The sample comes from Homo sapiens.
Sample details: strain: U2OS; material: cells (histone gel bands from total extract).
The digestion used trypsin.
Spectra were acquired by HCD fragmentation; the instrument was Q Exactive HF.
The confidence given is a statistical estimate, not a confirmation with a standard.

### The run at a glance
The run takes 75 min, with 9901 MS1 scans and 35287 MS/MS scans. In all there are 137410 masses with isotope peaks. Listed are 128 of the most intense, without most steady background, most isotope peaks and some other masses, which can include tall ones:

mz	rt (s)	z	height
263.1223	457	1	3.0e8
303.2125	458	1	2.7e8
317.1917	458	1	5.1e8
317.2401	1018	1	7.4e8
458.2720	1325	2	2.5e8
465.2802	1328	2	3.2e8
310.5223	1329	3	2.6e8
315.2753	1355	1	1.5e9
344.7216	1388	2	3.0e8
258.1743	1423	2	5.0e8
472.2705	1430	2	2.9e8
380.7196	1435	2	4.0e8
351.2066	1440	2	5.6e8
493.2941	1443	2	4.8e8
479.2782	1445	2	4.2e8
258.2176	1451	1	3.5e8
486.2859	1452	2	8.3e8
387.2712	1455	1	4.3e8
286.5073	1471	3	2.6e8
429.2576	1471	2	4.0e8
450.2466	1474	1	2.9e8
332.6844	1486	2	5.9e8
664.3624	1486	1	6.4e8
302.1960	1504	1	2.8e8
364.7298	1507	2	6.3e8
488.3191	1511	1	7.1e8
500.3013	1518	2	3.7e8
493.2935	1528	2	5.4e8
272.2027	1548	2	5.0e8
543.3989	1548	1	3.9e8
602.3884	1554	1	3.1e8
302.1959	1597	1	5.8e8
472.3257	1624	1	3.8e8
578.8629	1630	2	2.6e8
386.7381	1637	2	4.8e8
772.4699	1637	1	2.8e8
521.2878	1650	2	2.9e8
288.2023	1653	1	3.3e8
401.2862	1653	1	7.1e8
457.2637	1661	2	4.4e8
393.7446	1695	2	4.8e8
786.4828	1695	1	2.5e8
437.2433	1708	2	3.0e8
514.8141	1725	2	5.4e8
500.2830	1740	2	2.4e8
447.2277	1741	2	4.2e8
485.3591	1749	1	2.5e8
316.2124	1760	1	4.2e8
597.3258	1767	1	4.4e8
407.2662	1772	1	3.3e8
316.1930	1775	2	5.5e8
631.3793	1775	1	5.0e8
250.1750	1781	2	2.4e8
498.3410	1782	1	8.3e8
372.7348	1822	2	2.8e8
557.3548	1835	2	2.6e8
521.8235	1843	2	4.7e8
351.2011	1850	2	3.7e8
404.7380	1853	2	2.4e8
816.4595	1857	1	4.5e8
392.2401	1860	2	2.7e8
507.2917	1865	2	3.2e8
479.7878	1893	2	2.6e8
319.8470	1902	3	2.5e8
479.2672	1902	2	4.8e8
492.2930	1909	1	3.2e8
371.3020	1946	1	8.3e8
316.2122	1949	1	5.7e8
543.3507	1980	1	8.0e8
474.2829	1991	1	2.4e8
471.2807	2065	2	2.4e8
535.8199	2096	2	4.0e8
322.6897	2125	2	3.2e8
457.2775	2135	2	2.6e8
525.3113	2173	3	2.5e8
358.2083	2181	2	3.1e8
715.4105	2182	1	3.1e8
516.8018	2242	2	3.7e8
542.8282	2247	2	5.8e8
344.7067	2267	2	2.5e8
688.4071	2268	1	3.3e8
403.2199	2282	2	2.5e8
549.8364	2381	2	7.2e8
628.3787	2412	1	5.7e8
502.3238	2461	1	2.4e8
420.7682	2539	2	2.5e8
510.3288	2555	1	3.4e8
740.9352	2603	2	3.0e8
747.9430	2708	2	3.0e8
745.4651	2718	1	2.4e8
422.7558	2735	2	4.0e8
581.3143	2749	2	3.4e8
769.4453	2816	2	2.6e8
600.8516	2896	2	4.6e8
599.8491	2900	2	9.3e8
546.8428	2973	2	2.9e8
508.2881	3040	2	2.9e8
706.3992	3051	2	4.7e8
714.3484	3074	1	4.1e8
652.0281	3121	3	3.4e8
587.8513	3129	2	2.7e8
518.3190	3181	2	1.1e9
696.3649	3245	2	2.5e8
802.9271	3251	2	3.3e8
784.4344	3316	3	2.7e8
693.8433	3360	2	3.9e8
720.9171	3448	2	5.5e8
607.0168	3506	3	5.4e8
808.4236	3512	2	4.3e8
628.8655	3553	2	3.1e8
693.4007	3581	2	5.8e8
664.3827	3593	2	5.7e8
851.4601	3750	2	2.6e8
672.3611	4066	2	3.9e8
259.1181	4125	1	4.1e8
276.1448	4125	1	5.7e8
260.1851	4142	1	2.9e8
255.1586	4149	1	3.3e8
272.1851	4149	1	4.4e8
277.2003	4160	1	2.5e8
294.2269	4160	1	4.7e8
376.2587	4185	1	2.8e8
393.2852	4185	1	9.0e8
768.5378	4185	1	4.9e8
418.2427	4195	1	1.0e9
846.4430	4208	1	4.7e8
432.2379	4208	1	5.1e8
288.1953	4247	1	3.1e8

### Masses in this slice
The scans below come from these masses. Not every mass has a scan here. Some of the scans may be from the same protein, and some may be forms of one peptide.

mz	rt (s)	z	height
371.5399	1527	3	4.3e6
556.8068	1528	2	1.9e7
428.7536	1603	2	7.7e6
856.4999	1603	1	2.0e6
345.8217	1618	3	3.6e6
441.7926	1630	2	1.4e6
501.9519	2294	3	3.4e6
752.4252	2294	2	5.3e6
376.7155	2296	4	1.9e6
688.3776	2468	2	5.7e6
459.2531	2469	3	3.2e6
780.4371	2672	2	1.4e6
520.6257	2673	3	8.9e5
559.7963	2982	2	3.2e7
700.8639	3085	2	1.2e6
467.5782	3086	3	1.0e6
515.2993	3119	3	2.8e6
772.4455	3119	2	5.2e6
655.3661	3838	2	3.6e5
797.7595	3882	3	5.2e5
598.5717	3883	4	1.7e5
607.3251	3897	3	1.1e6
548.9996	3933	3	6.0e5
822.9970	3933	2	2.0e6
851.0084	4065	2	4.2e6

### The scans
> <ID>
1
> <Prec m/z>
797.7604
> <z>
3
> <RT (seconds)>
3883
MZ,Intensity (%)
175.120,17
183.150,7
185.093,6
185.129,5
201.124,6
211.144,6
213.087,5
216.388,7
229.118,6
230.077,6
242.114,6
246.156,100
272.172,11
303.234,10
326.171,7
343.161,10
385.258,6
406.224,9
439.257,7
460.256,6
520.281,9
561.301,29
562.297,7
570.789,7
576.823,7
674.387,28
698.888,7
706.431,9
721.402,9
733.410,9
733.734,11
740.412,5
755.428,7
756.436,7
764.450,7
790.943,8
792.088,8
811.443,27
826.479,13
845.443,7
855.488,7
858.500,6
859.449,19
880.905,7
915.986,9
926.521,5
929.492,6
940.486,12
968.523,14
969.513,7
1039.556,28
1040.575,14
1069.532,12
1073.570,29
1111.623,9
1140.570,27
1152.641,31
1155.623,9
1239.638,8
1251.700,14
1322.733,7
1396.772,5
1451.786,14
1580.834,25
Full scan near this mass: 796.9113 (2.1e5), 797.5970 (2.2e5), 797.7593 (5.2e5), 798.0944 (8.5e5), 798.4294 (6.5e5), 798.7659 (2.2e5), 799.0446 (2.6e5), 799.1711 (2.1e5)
Plausible peptides:
  NDLLQRLDALVAEEHLTVDAR	99%
Fragment matches: y1+ at 175.120, internal AL at 185.129, internal TV at 201.124, internal DL at 229.118, b2+ at 230.077, y2+ at 246.156, b3+ at 343.161, y7++ at 406.224, y4+ at 460.256, b9++ at 520.281, y5+ at 561.301, y10++ at 570.789, b10++ at 576.823, y6+ at 674.387, y19+++ at 721.402, b6+ at 740.412, p-NH3+++ at 792.088, y7+ at 811.443, b15++ at 859.449, b16++ at 915.986, y8+ at 940.486, b8+ at 968.523, b9+ at 1039.556, y9+ at 1069.532, b19++ at 1073.570, y10+ at 1140.570, b10+ at 1152.641, y11+ at 1239.638, b11+ at 1251.700, b12+ at 1322.733, b13+ at 1451.786, b14+ at 1580.834

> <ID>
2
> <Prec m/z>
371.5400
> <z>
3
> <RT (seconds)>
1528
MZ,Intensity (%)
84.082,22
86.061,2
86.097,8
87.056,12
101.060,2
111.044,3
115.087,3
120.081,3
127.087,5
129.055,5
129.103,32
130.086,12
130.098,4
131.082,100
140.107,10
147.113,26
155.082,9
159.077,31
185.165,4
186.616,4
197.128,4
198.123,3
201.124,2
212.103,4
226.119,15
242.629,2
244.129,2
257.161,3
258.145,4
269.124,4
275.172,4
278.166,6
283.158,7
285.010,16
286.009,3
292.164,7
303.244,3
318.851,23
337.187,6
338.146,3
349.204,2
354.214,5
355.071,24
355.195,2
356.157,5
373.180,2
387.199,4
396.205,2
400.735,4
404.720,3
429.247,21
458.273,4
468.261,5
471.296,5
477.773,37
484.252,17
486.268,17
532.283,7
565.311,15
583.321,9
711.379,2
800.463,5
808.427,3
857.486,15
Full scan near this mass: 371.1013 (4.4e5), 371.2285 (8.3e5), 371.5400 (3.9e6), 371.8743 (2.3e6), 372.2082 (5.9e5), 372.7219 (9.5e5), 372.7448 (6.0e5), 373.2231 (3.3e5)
Plausible peptides:
  SAPGGGSKVPQK	99%
Fragment matches: Imm-K-NH3 at 84.082, internal PG-CO at 127.087, y1-H2O+ at 129.103, y1-NH3+ at 130.086, a2+ at 131.082, y1+ at 147.113, internal PG at 155.082, b2+ at 159.077, y3++ at 186.616, internal VP at 197.128, internal PQ-CO at 198.123, internal PGG at 212.103, internal PQ at 226.119, y2-H2O+ at 257.161, y2-NH3+ at 258.145, internal PGGG at 269.124, y2+ at 275.172, y10+++ at 318.851, y3-H2O+ at 354.214, y3-NH3+ at 355.195, internal PGGGS at 356.157, y8++ at 400.735, y9++ at 429.247, y4+ at 471.296, y10++ at 477.773, internal PGGGSK at 484.252, y8+ at 800.463, y9+ at 857.486

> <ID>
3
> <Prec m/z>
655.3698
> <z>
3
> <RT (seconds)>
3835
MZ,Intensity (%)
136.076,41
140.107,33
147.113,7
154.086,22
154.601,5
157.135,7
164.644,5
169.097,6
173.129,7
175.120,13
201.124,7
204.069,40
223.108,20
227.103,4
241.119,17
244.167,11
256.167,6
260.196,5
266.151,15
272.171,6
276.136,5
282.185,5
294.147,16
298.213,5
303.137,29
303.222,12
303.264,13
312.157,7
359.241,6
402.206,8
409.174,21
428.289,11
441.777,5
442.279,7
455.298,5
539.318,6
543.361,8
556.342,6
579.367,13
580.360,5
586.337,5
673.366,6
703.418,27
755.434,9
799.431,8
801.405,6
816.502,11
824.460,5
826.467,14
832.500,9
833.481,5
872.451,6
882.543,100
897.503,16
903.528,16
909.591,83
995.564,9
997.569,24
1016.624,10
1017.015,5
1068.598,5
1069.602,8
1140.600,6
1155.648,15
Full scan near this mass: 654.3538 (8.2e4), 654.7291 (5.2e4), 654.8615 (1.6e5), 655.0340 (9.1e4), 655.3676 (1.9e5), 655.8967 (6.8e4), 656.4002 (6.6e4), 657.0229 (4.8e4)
Plausible peptides:
  KVDIIADAAYSIFQK[Propionyl]PK at M+1	85%
Fragment matches: Imm-Y at 136.076, y1+ at 147.113, y2+ at 244.167, y3+ at 428.289, y4-NH3+ at 539.318, y4+ at 556.342, y5+ at 703.418, b7+ at 755.434, y6+ at 816.502, b8+ at 826.467, b9+ at 897.503, y7+ at 903.528

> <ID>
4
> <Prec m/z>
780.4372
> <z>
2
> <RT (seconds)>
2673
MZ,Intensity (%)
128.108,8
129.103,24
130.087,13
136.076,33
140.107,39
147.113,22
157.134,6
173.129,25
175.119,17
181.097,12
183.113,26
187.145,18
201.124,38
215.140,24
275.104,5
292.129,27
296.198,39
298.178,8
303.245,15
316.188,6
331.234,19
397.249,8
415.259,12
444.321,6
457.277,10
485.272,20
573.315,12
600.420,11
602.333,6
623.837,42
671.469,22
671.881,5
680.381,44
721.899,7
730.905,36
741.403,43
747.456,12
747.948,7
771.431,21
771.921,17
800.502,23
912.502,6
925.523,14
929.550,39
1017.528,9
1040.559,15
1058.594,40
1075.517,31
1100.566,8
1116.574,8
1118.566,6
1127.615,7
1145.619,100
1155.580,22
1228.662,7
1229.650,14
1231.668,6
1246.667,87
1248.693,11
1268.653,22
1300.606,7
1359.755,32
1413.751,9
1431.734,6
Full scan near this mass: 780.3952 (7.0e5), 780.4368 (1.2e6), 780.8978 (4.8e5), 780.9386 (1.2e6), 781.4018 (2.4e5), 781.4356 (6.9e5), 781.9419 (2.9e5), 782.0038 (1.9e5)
Plausible peptides:
  VTLTSEEEARLK[Propionyl]K	90%
Fragment matches: y1-H2O+ at 129.103, y1-NH3+ at 130.087, y1+ at 147.113, a2+ at 173.129, b2-H2O+ at 183.113, internal TL-CO at 187.145, b2+ at 201.124, internal TL at 215.140, b3-H2O+ at 296.198, internal TLT-H2O at 298.178, internal TLT at 316.188, y2+ at 331.234, b4-H2O+ at 397.249, b4+ at 415.259, y3+ at 444.321, y9++ at 573.315, y4+ at 600.420, y10++ at 623.837, y5+ at 671.469, y11++ at 680.381, y12-H2O++ at 721.899, y12++ at 730.905, p-H2O++ at 771.431, p-NH3++ at 771.921, y6+ at 800.502, y7+ at 929.550, y8+ at 1058.594, b10+ at 1116.574, y9-H2O+ at 1127.615, y9+ at 1145.619, y10-H2O+ at 1228.662, b11+ at 1229.650, y10+ at 1246.667, y11+ at 1359.755, b12+ at 1413.751

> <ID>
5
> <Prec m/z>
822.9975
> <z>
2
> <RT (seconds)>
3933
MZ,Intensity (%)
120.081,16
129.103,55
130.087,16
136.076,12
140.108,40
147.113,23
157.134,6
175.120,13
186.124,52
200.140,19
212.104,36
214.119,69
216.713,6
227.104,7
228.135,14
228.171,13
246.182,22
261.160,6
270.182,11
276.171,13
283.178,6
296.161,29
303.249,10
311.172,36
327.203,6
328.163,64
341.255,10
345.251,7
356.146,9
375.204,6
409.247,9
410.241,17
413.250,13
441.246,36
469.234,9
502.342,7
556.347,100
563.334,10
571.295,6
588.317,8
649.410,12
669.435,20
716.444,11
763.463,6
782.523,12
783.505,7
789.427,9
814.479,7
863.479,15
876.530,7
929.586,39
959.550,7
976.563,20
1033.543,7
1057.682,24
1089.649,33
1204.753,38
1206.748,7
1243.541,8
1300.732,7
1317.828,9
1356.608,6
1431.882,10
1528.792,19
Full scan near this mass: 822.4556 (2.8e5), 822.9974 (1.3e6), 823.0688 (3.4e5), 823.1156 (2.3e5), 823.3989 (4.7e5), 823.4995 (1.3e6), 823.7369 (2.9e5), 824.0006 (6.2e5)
Plausible peptides:
  NVNIFKFIIPNVVK	99%
Fragment matches: Imm-F at 120.081, y1-H2O+ at 129.103, y1-NH3+ at 130.087, y1+ at 147.113, a2+ at 186.124, internal NI-CO at 200.140, internal PN at 212.104, b2+ at 214.119, internal NI at 228.135, y2-H2O+ at 228.171, y2+ at 246.182, internal IF at 261.160, internal FK at 276.171, internal PNV at 311.172, internal VNI at 327.203, b3+ at 328.163, y3+ at 345.251, internal NIF at 375.204, internal PNVV at 410.241, a4+ at 413.250, b4+ at 441.246, internal KFII at 502.342, y5+ at 556.347, b5-NH3+ at 571.295, b5+ at 588.317, y6+ at 669.435, y12++ at 716.444, y7+ at 782.523, p-NH3++ at 814.479, b7+ at 863.479, y8+ at 929.586, b8-NH3+ at 959.550, b8+ at 976.563, y9+ at 1057.682, b9+ at 1089.649, y10+ at 1204.753, b11+ at 1300.732, y11+ at 1317.828, y12+ at 1431.882

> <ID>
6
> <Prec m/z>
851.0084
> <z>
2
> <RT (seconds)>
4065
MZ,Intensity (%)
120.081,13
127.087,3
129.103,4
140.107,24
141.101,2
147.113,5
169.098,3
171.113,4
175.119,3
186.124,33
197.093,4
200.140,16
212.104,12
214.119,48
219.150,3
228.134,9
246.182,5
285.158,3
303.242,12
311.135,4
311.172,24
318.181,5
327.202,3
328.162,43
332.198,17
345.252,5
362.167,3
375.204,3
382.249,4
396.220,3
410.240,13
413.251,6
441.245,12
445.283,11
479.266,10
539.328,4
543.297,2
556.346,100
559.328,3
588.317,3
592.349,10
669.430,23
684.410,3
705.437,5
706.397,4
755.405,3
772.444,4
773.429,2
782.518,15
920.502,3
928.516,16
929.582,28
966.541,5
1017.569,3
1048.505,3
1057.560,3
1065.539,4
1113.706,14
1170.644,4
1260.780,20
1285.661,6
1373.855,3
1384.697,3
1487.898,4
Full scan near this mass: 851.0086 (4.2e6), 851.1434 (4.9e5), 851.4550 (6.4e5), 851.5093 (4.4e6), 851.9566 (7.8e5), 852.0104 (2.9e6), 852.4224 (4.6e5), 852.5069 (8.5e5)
Compared with scan 5, this peptide measures about 56.02 Da heavier. Shared peaks include that scan's b5+, y1+, y2+, y3+, y5+, y6+, y7+ and y8+. Shifted by that mass: scan 5's y9+ to 1113.706, y10+ to 1260.780, y11+ to 1373.855, y12+ to 1487.898.
Plausible peptides:
  NVNIFK[Propionyl]FIIPNVVK	90%
Fragment matches: Imm-F at 120.081, y1-H2O+ at 129.103, y1+ at 147.113, a2+ at 186.124, b2-NH3+ at 197.093, internal NI-CO at 200.140, internal PN at 212.104, b2+ at 214.119, internal NI at 228.134, y2+ at 246.182, b3-NH3+ at 311.135, internal PNV at 311.172, internal VNI at 327.202, b3+ at 328.162, internal FK[Propionyl] at 332.198, y3+ at 345.252, internal NIF at 375.204, internal PNVV at 410.240, a4+ at 413.251, b4+ at 441.245, internal IFK[Propionyl] at 445.283, internal FK[Propionyl]F at 479.266, y5+ at 556.346, internal NIFK[Propionyl] at 559.328, b5+ at 588.317, internal IFK[Propionyl]F at 592.349, y6+ at 669.430, b6-NH3+ at 755.405, b6+ at 772.444, y7+ at 782.518, y8+ at 929.582, y9+ at 1113.706, y10+ at 1260.780, y11+ at 1373.855, y12+ at 1487.898

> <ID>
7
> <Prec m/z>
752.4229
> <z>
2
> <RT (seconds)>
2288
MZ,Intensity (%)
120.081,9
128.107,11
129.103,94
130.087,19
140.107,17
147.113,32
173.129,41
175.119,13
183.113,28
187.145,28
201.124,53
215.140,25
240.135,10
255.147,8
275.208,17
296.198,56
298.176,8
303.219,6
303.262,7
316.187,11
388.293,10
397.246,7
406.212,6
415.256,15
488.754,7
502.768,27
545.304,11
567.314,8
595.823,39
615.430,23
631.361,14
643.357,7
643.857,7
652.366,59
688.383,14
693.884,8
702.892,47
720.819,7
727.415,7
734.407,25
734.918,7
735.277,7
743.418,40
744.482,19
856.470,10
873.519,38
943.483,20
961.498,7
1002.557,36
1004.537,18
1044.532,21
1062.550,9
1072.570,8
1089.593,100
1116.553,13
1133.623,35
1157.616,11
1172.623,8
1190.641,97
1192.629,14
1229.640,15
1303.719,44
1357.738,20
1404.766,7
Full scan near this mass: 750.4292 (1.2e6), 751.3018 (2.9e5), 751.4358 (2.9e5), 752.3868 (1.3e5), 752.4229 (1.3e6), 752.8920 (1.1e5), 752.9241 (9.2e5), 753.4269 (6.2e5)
Compared with scan 4, the neutral mass is about 56.03 Da lighter. The peaks in common include that scan's b2+, b4+, b10+, b11+ and y1+. Shifted by that mass: that scan's b12+ to 1357.738, y2+ to 275.208, y3+ to 388.293, y5+ to 615.430, y6+ to 744.482.
Plausible peptides:
  VTLTSEEEARLKK	99%
Fragment matches: y1-H2O+ at 129.103, y1-NH3+ at 130.087, y1+ at 147.113, a2+ at 173.129, b2-H2O+ at 183.113, internal TL-CO at 187.145, b2+ at 201.124, internal TL at 215.140, y2+ at 275.208, b3-H2O+ at 296.198, internal TLT-H2O at 298.176, internal TLT at 316.187, y3+ at 388.293, b4-H2O+ at 397.246, b4+ at 415.256, y9++ at 545.304, y10++ at 595.823, y5+ at 615.430, y11-H2O++ at 643.357, y11-NH3++ at 643.857, y11++ at 652.366, y12-H2O++ at 693.884, y12++ at 702.892, p-H2O++ at 743.418, y6+ at 744.482, y7+ at 873.519, y8+ at 1002.557, y9-NH3+ at 1072.570, y9+ at 1089.593, b10+ at 1116.553, y10-H2O+ at 1172.623, y10+ at 1190.641, b11+ at 1229.640, y11+ at 1303.719, b12+ at 1357.738, y12+ at 1404.766

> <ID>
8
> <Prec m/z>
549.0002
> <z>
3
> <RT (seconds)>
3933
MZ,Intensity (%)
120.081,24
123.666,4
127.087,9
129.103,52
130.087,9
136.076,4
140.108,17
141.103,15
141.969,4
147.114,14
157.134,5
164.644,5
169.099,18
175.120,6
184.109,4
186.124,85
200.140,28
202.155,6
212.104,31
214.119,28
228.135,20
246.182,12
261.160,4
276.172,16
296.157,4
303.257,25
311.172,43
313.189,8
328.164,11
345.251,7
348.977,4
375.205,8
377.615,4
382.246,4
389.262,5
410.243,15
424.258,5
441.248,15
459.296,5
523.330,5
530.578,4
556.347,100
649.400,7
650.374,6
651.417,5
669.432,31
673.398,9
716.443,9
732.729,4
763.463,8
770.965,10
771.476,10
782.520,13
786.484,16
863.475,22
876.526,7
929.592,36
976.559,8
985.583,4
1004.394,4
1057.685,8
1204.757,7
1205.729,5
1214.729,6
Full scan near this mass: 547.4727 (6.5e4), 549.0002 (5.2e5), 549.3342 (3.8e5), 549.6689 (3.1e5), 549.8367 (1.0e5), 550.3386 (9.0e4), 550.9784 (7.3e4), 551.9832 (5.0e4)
The same neutral mass as scan 5, at another charge and at about the same time. The peaks in common include scan 5's y3+, y5+, y6+, y7+, y8+, y9+, y10+ and y12++.
Plausible peptides:
  NVNIFKFIIPNVVK	99%
Fragment matches: Imm-F at 120.081, y1-H2O+ at 129.103, y1-NH3+ at 130.087, y1+ at 147.114, internal PN-CO at 184.109, a2+ at 186.124, internal NI-CO at 200.140, internal PN at 212.104, b2+ at 214.119, internal NI at 228.135, y2+ at 246.182, internal IF at 261.160, internal FK at 276.172, internal PNV at 311.172, internal NVV at 313.189, b3+ at 328.164, y3+ at 345.251, internal NIF at 375.205, internal PNVV at 410.243, internal IPNV at 424.258, b4+ at 441.248, y4+ at 459.296, y5+ at 556.347, y6+ at 669.432, y12++ at 716.443, y7+ at 782.520, b7+ at 863.475, y8+ at 929.592, b8+ at 976.559, y9+ at 1057.685, y10+ at 1204.757

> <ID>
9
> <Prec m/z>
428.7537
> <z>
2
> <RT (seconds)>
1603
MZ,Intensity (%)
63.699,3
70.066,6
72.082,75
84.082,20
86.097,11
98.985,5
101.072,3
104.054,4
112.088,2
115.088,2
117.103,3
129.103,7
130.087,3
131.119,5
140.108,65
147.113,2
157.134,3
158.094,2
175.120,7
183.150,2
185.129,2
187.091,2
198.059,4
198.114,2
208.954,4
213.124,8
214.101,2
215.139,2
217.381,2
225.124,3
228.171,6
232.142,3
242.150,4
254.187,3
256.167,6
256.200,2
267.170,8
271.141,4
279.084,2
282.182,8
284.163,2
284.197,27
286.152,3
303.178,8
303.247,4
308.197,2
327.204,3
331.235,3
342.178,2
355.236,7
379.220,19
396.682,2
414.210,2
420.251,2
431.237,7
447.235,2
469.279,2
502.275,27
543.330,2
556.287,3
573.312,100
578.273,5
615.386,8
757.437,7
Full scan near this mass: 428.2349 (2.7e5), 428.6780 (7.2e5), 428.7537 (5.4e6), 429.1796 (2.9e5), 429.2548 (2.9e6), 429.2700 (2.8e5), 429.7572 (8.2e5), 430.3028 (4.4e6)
Plausible peptides:
  VK[Propionyl]AAQAGR	90%
Fragment matches: Imm-V at 72.082, Imm-Q at 101.072, Imm-R-NH3 at 112.088, y1-NH3+ at 158.094, y1+ at 175.120, internal K[Propionyl]A-CO at 228.171, y2+ at 232.142, internal K[Propionyl]A at 256.167, a2+ at 256.200, b2-NH3+ at 267.170, internal AAQ at 271.141, b2+ at 284.197, y3-NH3+ at 286.152, y3+ at 303.178, internal K[Propionyl]AA at 327.204, internal AAQA at 342.178, b3+ at 355.236, y7++ at 379.220, y4-NH3+ at 414.210, y4+ at 431.237, y5+ at 502.275, y6-NH3+ at 556.287, y6+ at 573.312, y7+ at 757.437

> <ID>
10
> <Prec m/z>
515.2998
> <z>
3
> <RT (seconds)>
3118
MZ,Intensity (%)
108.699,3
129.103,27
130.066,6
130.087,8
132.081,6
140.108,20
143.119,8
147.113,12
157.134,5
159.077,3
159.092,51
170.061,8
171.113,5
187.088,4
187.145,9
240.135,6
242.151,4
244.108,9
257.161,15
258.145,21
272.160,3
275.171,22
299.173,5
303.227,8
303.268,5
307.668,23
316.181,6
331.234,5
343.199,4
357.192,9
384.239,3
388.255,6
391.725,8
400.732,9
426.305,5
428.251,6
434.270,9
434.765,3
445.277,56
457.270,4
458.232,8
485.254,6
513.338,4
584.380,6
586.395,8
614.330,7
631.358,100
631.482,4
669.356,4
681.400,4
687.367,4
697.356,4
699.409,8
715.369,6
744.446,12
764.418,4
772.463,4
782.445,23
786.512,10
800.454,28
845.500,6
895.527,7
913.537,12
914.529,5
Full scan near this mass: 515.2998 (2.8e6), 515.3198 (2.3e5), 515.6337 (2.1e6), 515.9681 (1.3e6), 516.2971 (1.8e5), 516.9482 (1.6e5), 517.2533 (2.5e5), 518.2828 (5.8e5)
Plausible peptides:
  LKK[Propionyl]SADTLWGIQK	65%
  LK[Propionyl]KSADTLWGIQK	25%
Fragment matches, taking the likeliest candidate: y1-H2O+ at 129.103, y1-NH3+ at 130.087, internal GI-CO at 143.119, y1+ at 147.113, internal SA at 159.077, Imm-W at 159.092, internal GI at 171.113, internal IQ at 242.151, internal WG at 244.108, y2-H2O+ at 257.161, y2-NH3+ at 258.145, internal K[Propionyl]S at 272.160, y2+ at 275.171, internal GIQ at 299.173, y5-NH3++ at 307.668, y5++ at 316.181, internal K[Propionyl]SA at 343.199, internal LWG at 357.192, y3+ at 388.255, b7-H2O++ at 391.725, b7++ at 400.732, b3+ at 426.305, y4-NH3+ at 428.251, y4+ at 445.277, b8++ at 457.270, internal WGIQ at 485.254, b4+ at 513.338, b5+ at 584.380, y5-NH3+ at 614.330, y5+ at 631.358, b6-H2O+ at 681.400, b6+ at 699.409, y6+ at 744.446, a7+ at 772.463, b7-H2O+ at 782.445, b7+ at 800.454, y7+ at 845.500, b8-H2O+ at 895.527, b8+ at 913.537

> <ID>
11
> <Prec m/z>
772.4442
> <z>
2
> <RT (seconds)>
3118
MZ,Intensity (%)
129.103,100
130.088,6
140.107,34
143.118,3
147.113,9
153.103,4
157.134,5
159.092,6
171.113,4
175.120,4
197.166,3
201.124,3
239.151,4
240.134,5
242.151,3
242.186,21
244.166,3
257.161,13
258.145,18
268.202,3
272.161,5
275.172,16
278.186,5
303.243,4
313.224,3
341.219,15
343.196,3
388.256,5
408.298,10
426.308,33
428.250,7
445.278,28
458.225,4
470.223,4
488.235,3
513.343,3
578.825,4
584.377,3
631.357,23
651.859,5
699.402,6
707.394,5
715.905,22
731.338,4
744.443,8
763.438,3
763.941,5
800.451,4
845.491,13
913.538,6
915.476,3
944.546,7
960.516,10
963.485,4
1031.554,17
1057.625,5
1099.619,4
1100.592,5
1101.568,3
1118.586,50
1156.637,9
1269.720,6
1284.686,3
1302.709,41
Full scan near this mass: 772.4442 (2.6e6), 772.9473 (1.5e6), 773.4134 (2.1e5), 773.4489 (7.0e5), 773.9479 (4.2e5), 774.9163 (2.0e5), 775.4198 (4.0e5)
Plausible peptides:
  LKK[Propionyl]SADTLWGIQK	90%
Fragment matches: y1-H2O+ at 129.103, y1-NH3+ at 130.088, internal GI-CO at 143.118, y1+ at 147.113, Imm-W at 159.092, internal GI at 171.113, internal IQ at 242.151, b2+ at 242.186, internal K[Propionyl]S-CO at 244.166, y2-H2O+ at 257.161, y2-NH3+ at 258.145, internal K[Propionyl]S at 272.161, y2+ at 275.172, internal KK[Propionyl] at 313.224, internal K[Propionyl]SA at 343.196, y3+ at 388.256, b3-H2O+ at 408.298, b3+ at 426.308, y4-NH3+ at 428.250, y4+ at 445.278, internal K[Propionyl]SAD at 458.225, b4+ at 513.343, b10++ at 578.825, b5+ at 584.377, y5+ at 631.357, y11++ at 651.859, b6+ at 699.402, y12-NH3++ at 707.394, y12++ at 715.905, y6+ at 744.443, p-H2O++ at 763.438, p-NH3++ at 763.941, b7+ at 800.451, y7+ at 845.491, b8+ at 913.538, y8+ at 960.516, y9+ at 1031.554, b9+ at 1099.619, y10-NH3+ at 1101.568, y10+ at 1118.586, b10+ at 1156.637, b11+ at 1269.720, y11-H2O+ at 1284.686, y11+ at 1302.709

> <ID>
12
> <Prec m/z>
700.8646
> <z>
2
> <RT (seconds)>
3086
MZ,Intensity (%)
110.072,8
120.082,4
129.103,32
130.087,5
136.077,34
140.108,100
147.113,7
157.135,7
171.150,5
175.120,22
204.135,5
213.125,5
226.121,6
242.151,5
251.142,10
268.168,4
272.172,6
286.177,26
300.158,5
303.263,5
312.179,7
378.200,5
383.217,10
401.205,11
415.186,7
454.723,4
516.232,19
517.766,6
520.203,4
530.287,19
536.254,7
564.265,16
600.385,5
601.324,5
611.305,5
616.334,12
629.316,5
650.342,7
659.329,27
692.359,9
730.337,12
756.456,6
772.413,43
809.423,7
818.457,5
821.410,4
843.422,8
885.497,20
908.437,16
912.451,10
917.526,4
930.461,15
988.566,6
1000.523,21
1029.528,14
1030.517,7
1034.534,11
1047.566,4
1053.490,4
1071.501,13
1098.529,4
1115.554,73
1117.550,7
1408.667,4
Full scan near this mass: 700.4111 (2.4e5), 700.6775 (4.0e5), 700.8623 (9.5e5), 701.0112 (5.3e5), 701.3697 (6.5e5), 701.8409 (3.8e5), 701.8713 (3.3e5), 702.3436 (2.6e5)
Plausible peptides:
  TK[Propionyl]DDIIEFAHR	90%
Fragment matches: Imm-H at 110.072, Imm-F at 120.082, y1+ at 175.120, b2-H2O+ at 268.168, b2+ at 286.177, internal K[Propionyl]D at 300.158, y2+ at 312.179, y6-NH3++ at 378.200, y3+ at 383.217, b3+ at 401.205, internal K[Propionyl]DD at 415.186, b4+ at 516.232, y4+ at 530.287, a5+ at 601.324, b5-H2O+ at 611.305, b5+ at 629.316, y10++ at 650.342, y5+ at 659.329, y6+ at 772.413, y7+ at 885.497, y8+ at 1000.523, y9-NH3+ at 1098.529, y9+ at 1115.554

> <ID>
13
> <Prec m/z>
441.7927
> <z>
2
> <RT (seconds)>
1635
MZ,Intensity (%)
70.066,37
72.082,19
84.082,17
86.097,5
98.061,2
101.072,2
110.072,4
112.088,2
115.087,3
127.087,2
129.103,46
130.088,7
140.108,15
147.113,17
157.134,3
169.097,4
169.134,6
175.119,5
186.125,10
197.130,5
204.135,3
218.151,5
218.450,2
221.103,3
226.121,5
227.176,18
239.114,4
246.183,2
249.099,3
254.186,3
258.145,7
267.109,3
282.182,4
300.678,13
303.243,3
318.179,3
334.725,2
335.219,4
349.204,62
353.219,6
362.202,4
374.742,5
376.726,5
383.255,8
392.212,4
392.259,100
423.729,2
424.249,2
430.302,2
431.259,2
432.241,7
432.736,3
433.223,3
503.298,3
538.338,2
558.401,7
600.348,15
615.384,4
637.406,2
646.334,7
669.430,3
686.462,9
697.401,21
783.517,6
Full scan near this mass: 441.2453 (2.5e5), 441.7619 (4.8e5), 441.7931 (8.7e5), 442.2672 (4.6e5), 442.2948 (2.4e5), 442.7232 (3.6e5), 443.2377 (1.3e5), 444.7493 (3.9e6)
Plausible peptides:
  VPQKK[Propionyl]VK	85%
  VPQK[Propionyl]KVK	5%
Fragment matches, taking the likeliest candidate: Imm-P at 70.066, Imm-V at 72.082, Imm-K-NH3 at 84.082, Imm-Q at 101.072, y1-H2O+ at 129.103, y1-NH3+ at 130.088, y1+ at 147.113, a2+ at 169.134, b2+ at 197.130, y2+ at 246.183, y5-NH3++ at 335.219, y6++ at 392.259, y3+ at 430.302, internal PQKK[Propionyl] at 538.338, y4+ at 558.401, b5+ at 637.406, y5-NH3+ at 669.430, y5+ at 686.462, y6+ at 783.517

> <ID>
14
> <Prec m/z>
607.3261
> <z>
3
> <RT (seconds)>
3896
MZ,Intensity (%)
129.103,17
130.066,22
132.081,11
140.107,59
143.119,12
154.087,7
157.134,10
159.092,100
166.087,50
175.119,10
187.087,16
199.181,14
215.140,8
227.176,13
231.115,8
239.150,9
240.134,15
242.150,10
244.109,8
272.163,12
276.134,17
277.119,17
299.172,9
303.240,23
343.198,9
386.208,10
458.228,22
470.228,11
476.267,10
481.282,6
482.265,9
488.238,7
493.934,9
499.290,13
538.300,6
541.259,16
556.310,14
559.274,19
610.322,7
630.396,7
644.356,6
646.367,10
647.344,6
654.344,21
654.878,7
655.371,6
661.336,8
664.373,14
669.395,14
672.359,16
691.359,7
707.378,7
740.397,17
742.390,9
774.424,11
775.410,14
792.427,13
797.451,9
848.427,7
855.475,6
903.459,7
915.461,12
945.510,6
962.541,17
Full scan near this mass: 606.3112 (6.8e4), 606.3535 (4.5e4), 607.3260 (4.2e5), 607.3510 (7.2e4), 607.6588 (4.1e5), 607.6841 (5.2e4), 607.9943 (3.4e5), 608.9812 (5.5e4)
Plausible peptides:
  K[Propionyl]SADTLWGIQKELQF	60%
  [Propionyl]-KSADTLWGIQKELQF	25%
Fragment matches, taking the likeliest candidate: a1+ at 157.134, Imm-W at 159.092, y1+ at 166.087, internal TL at 215.140, internal IQ at 242.150, internal WG at 244.109, b2+ at 272.163, y2-H2O+ at 276.134, y2-NH3+ at 277.119, internal GIQ at 299.172, b3+ at 343.198, internal QKE at 386.208, b4+ at 458.228, internal IQKE at 499.290, b5-H2O+ at 541.259, b5+ at 559.274, y5-H2O+ at 646.367, y5-NH3+ at 647.344, b6-H2O+ at 654.344, y5+ at 664.373, b6+ at 672.359, b12++ at 707.378, y6-H2O+ at 774.424, y6-NH3+ at 775.410, y6+ at 792.427, b8+ at 915.461, y8-NH3+ at 945.510, y8+ at 962.541

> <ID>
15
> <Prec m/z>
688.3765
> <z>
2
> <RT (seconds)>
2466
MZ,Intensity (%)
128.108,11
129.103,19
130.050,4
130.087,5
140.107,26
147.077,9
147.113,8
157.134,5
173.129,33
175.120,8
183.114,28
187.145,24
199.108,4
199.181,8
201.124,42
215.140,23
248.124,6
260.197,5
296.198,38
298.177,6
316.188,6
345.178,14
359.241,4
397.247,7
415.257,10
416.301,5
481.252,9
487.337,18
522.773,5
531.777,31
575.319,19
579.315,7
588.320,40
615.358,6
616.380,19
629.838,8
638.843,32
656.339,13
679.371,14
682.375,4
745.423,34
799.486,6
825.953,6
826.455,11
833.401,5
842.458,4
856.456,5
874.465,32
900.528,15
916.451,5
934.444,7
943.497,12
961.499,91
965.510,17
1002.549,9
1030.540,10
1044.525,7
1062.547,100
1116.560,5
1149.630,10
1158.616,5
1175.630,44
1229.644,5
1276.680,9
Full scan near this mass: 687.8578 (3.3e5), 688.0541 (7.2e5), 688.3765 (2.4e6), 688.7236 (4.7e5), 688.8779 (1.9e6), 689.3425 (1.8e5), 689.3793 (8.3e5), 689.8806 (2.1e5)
Compared with scan 7, the neutral mass is about 128.09 Da lighter. Shared peaks include scan 7's b2+, b4+, b10+, b11+ and y1+. Shifted by that mass: that scan's y3+ to 260.197 (y2+ here), y5+ to 487.337 (y4+ here), y6+ to 616.380 (y5+ here), y7+ to 745.423 (y6+ here), y8+ to 874.465 (y7+ here).
Plausible peptides:
  VTLTSEEEARLK	99%
Fragment matches: y1-H2O+ at 129.103, y1-NH3+ at 130.087, y1+ at 147.113, a2+ at 173.129, b2-H2O+ at 183.114, internal TL-CO at 187.145, b2+ at 201.124, internal TL at 215.140, y2+ at 260.197, b3-H2O+ at 296.198, internal TLT-H2O at 298.177, internal TLT at 316.188, b4-H2O+ at 397.247, b4+ at 415.257, y3+ at 416.301, y8++ at 481.252, y4+ at 487.337, y9-H2O++ at 522.773, y9++ at 531.777, y10-H2O++ at 579.315, y10++ at 588.320, y5+ at 616.380, y11-H2O++ at 629.838, y11++ at 638.843, p-H2O++ at 679.371, y6+ at 745.423, y7-H2O+ at 856.456, y7+ at 874.465, y8+ at 961.499, y9+ at 1062.547, b10+ at 1116.560, y10+ at 1175.630, b11+ at 1229.644, y11+ at 1276.680

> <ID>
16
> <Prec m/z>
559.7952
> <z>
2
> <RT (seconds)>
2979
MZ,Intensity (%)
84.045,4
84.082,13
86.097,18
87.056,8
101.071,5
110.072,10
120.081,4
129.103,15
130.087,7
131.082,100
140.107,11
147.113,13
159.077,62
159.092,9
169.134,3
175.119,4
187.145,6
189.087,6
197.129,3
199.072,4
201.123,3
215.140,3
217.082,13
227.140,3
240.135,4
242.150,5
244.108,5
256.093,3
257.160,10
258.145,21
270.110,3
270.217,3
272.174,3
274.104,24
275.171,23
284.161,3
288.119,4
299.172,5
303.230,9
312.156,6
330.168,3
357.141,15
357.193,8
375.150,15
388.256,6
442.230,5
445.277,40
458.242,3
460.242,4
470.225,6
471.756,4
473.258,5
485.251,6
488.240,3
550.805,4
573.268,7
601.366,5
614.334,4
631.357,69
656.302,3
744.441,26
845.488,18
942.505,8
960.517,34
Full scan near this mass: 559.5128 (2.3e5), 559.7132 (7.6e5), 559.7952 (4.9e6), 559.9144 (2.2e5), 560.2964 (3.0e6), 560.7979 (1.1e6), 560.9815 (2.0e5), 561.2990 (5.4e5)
Relative to scan 11, this peptide measures about 425.30 Da lighter. The peaks in common include that scan's y1+, y2+, y3+, y4+, y5+, y6+, y7+ and y8+. Shifted by that mass: scan 11's b5+ to 159.077 (b2+ here), b6+ to 274.104 (b3+ here), b7+ to 375.150 (b4+ here), b8+ to 488.240 (b5+ here).
Plausible peptides:
  SADTLWGIQK	99%
Fragment matches: Imm-Q-NH3 at 84.045, Imm-K-NH3 at 84.082, Imm-L/I at 86.097, Imm-Q at 101.071, y1-H2O+ at 129.103, y1-NH3+ at 130.087, a2+ at 131.082, y1+ at 147.113, b2+ at 159.077, Imm-W at 159.092, internal TL-CO at 187.145, internal DT-CO at 189.087, internal TL-H2O at 197.129, internal DT-H2O at 199.072, internal TL at 215.140, internal DT at 217.082, internal IQ at 242.150, internal WG at 244.108, b3-H2O+ at 256.093, y2-H2O+ at 257.160, y2-NH3+ at 258.145, internal ADT-H2O at 270.110, b3+ at 274.104, y2+ at 275.171, internal ADT at 288.119, internal GIQ at 299.172, internal DTL-H2O at 312.156, internal DTL at 330.168, b4-H2O+ at 357.141, internal LWG at 357.193, b4+ at 375.150, y3+ at 388.256, y4+ at 445.277, internal TLWG at 458.242, a5+ at 460.242, b5-H2O+ at 470.225, y8-H2O++ at 471.756, internal WGIQ at 485.251, b5+ at 488.240, y5-NH3+ at 614.334, y5+ at 631.357, b6-H2O+ at 656.302, y6+ at 744.441, y7+ at 845.488, y8-H2O+ at 942.505, y8+ at 960.517

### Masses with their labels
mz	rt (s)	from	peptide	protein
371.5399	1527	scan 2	SAPGGGSKVPQK	NPM1
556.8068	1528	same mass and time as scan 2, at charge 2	SAPGGGSKVPQK	NPM1
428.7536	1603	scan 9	VK[Propionyl]AAQAGR	VRK1
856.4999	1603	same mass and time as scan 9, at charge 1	VK[Propionyl]AAQAGR	VRK1
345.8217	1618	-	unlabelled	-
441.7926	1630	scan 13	VPQKK[Propionyl]VK (site uncertain)	NPM1
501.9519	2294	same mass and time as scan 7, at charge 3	VTLTSEEEARLKK	LDHA
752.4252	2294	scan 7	VTLTSEEEARLKK	LDHA
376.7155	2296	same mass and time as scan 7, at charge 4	VTLTSEEEARLKK	LDHA
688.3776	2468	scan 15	VTLTSEEEARLK	LDHA
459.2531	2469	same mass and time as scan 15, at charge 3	VTLTSEEEARLK	LDHA
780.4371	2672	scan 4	VTLTSEEEARLK[Propionyl]K	LDHA
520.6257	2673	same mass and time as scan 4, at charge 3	VTLTSEEEARLK[Propionyl]K	LDHA
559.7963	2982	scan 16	SADTLWGIQK	LDHA
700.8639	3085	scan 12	TK[Propionyl]DDIIEFAHR	TMX3
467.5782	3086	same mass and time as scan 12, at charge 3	TK[Propionyl]DDIIEFAHR	TMX3
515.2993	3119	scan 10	LKK[Propionyl]SADTLWGIQK (site uncertain)	LDHA
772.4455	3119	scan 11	LKK[Propionyl]SADTLWGIQK	LDHA
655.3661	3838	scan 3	KVDIIADAAYSIFQK[Propionyl]PK at M+1	HSDL2
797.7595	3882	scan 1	NDLLQRLDALVAEEHLTVDAR	NUDT5
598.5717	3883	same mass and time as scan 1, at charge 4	NDLLQRLDALVAEEHLTVDAR	NUDT5
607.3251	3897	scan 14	K[Propionyl]SADTLWGIQKELQF (site uncertain)	LDHA
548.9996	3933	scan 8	NVNIFKFIIPNVVK	LDHA
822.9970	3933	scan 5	NVNIFKFIIPNVVK	LDHA
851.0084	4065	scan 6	NVNIFK[Propionyl]FIIPNVVK	LDHA

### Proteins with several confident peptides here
- Scans 2 and 13: 2 peptides of Nucleophosmin (NPM1, P06748). These scans cover residues 143-157 of its 294 residues.
- Scans 4, 5, 6, 7, 8, 10, 11, 14, 15 and 16: 6 peptides of L-lactate dehydrogenase A chain (LDHA, P00338). These scans cover residues 113-126 and 306-332 of its 332 residues.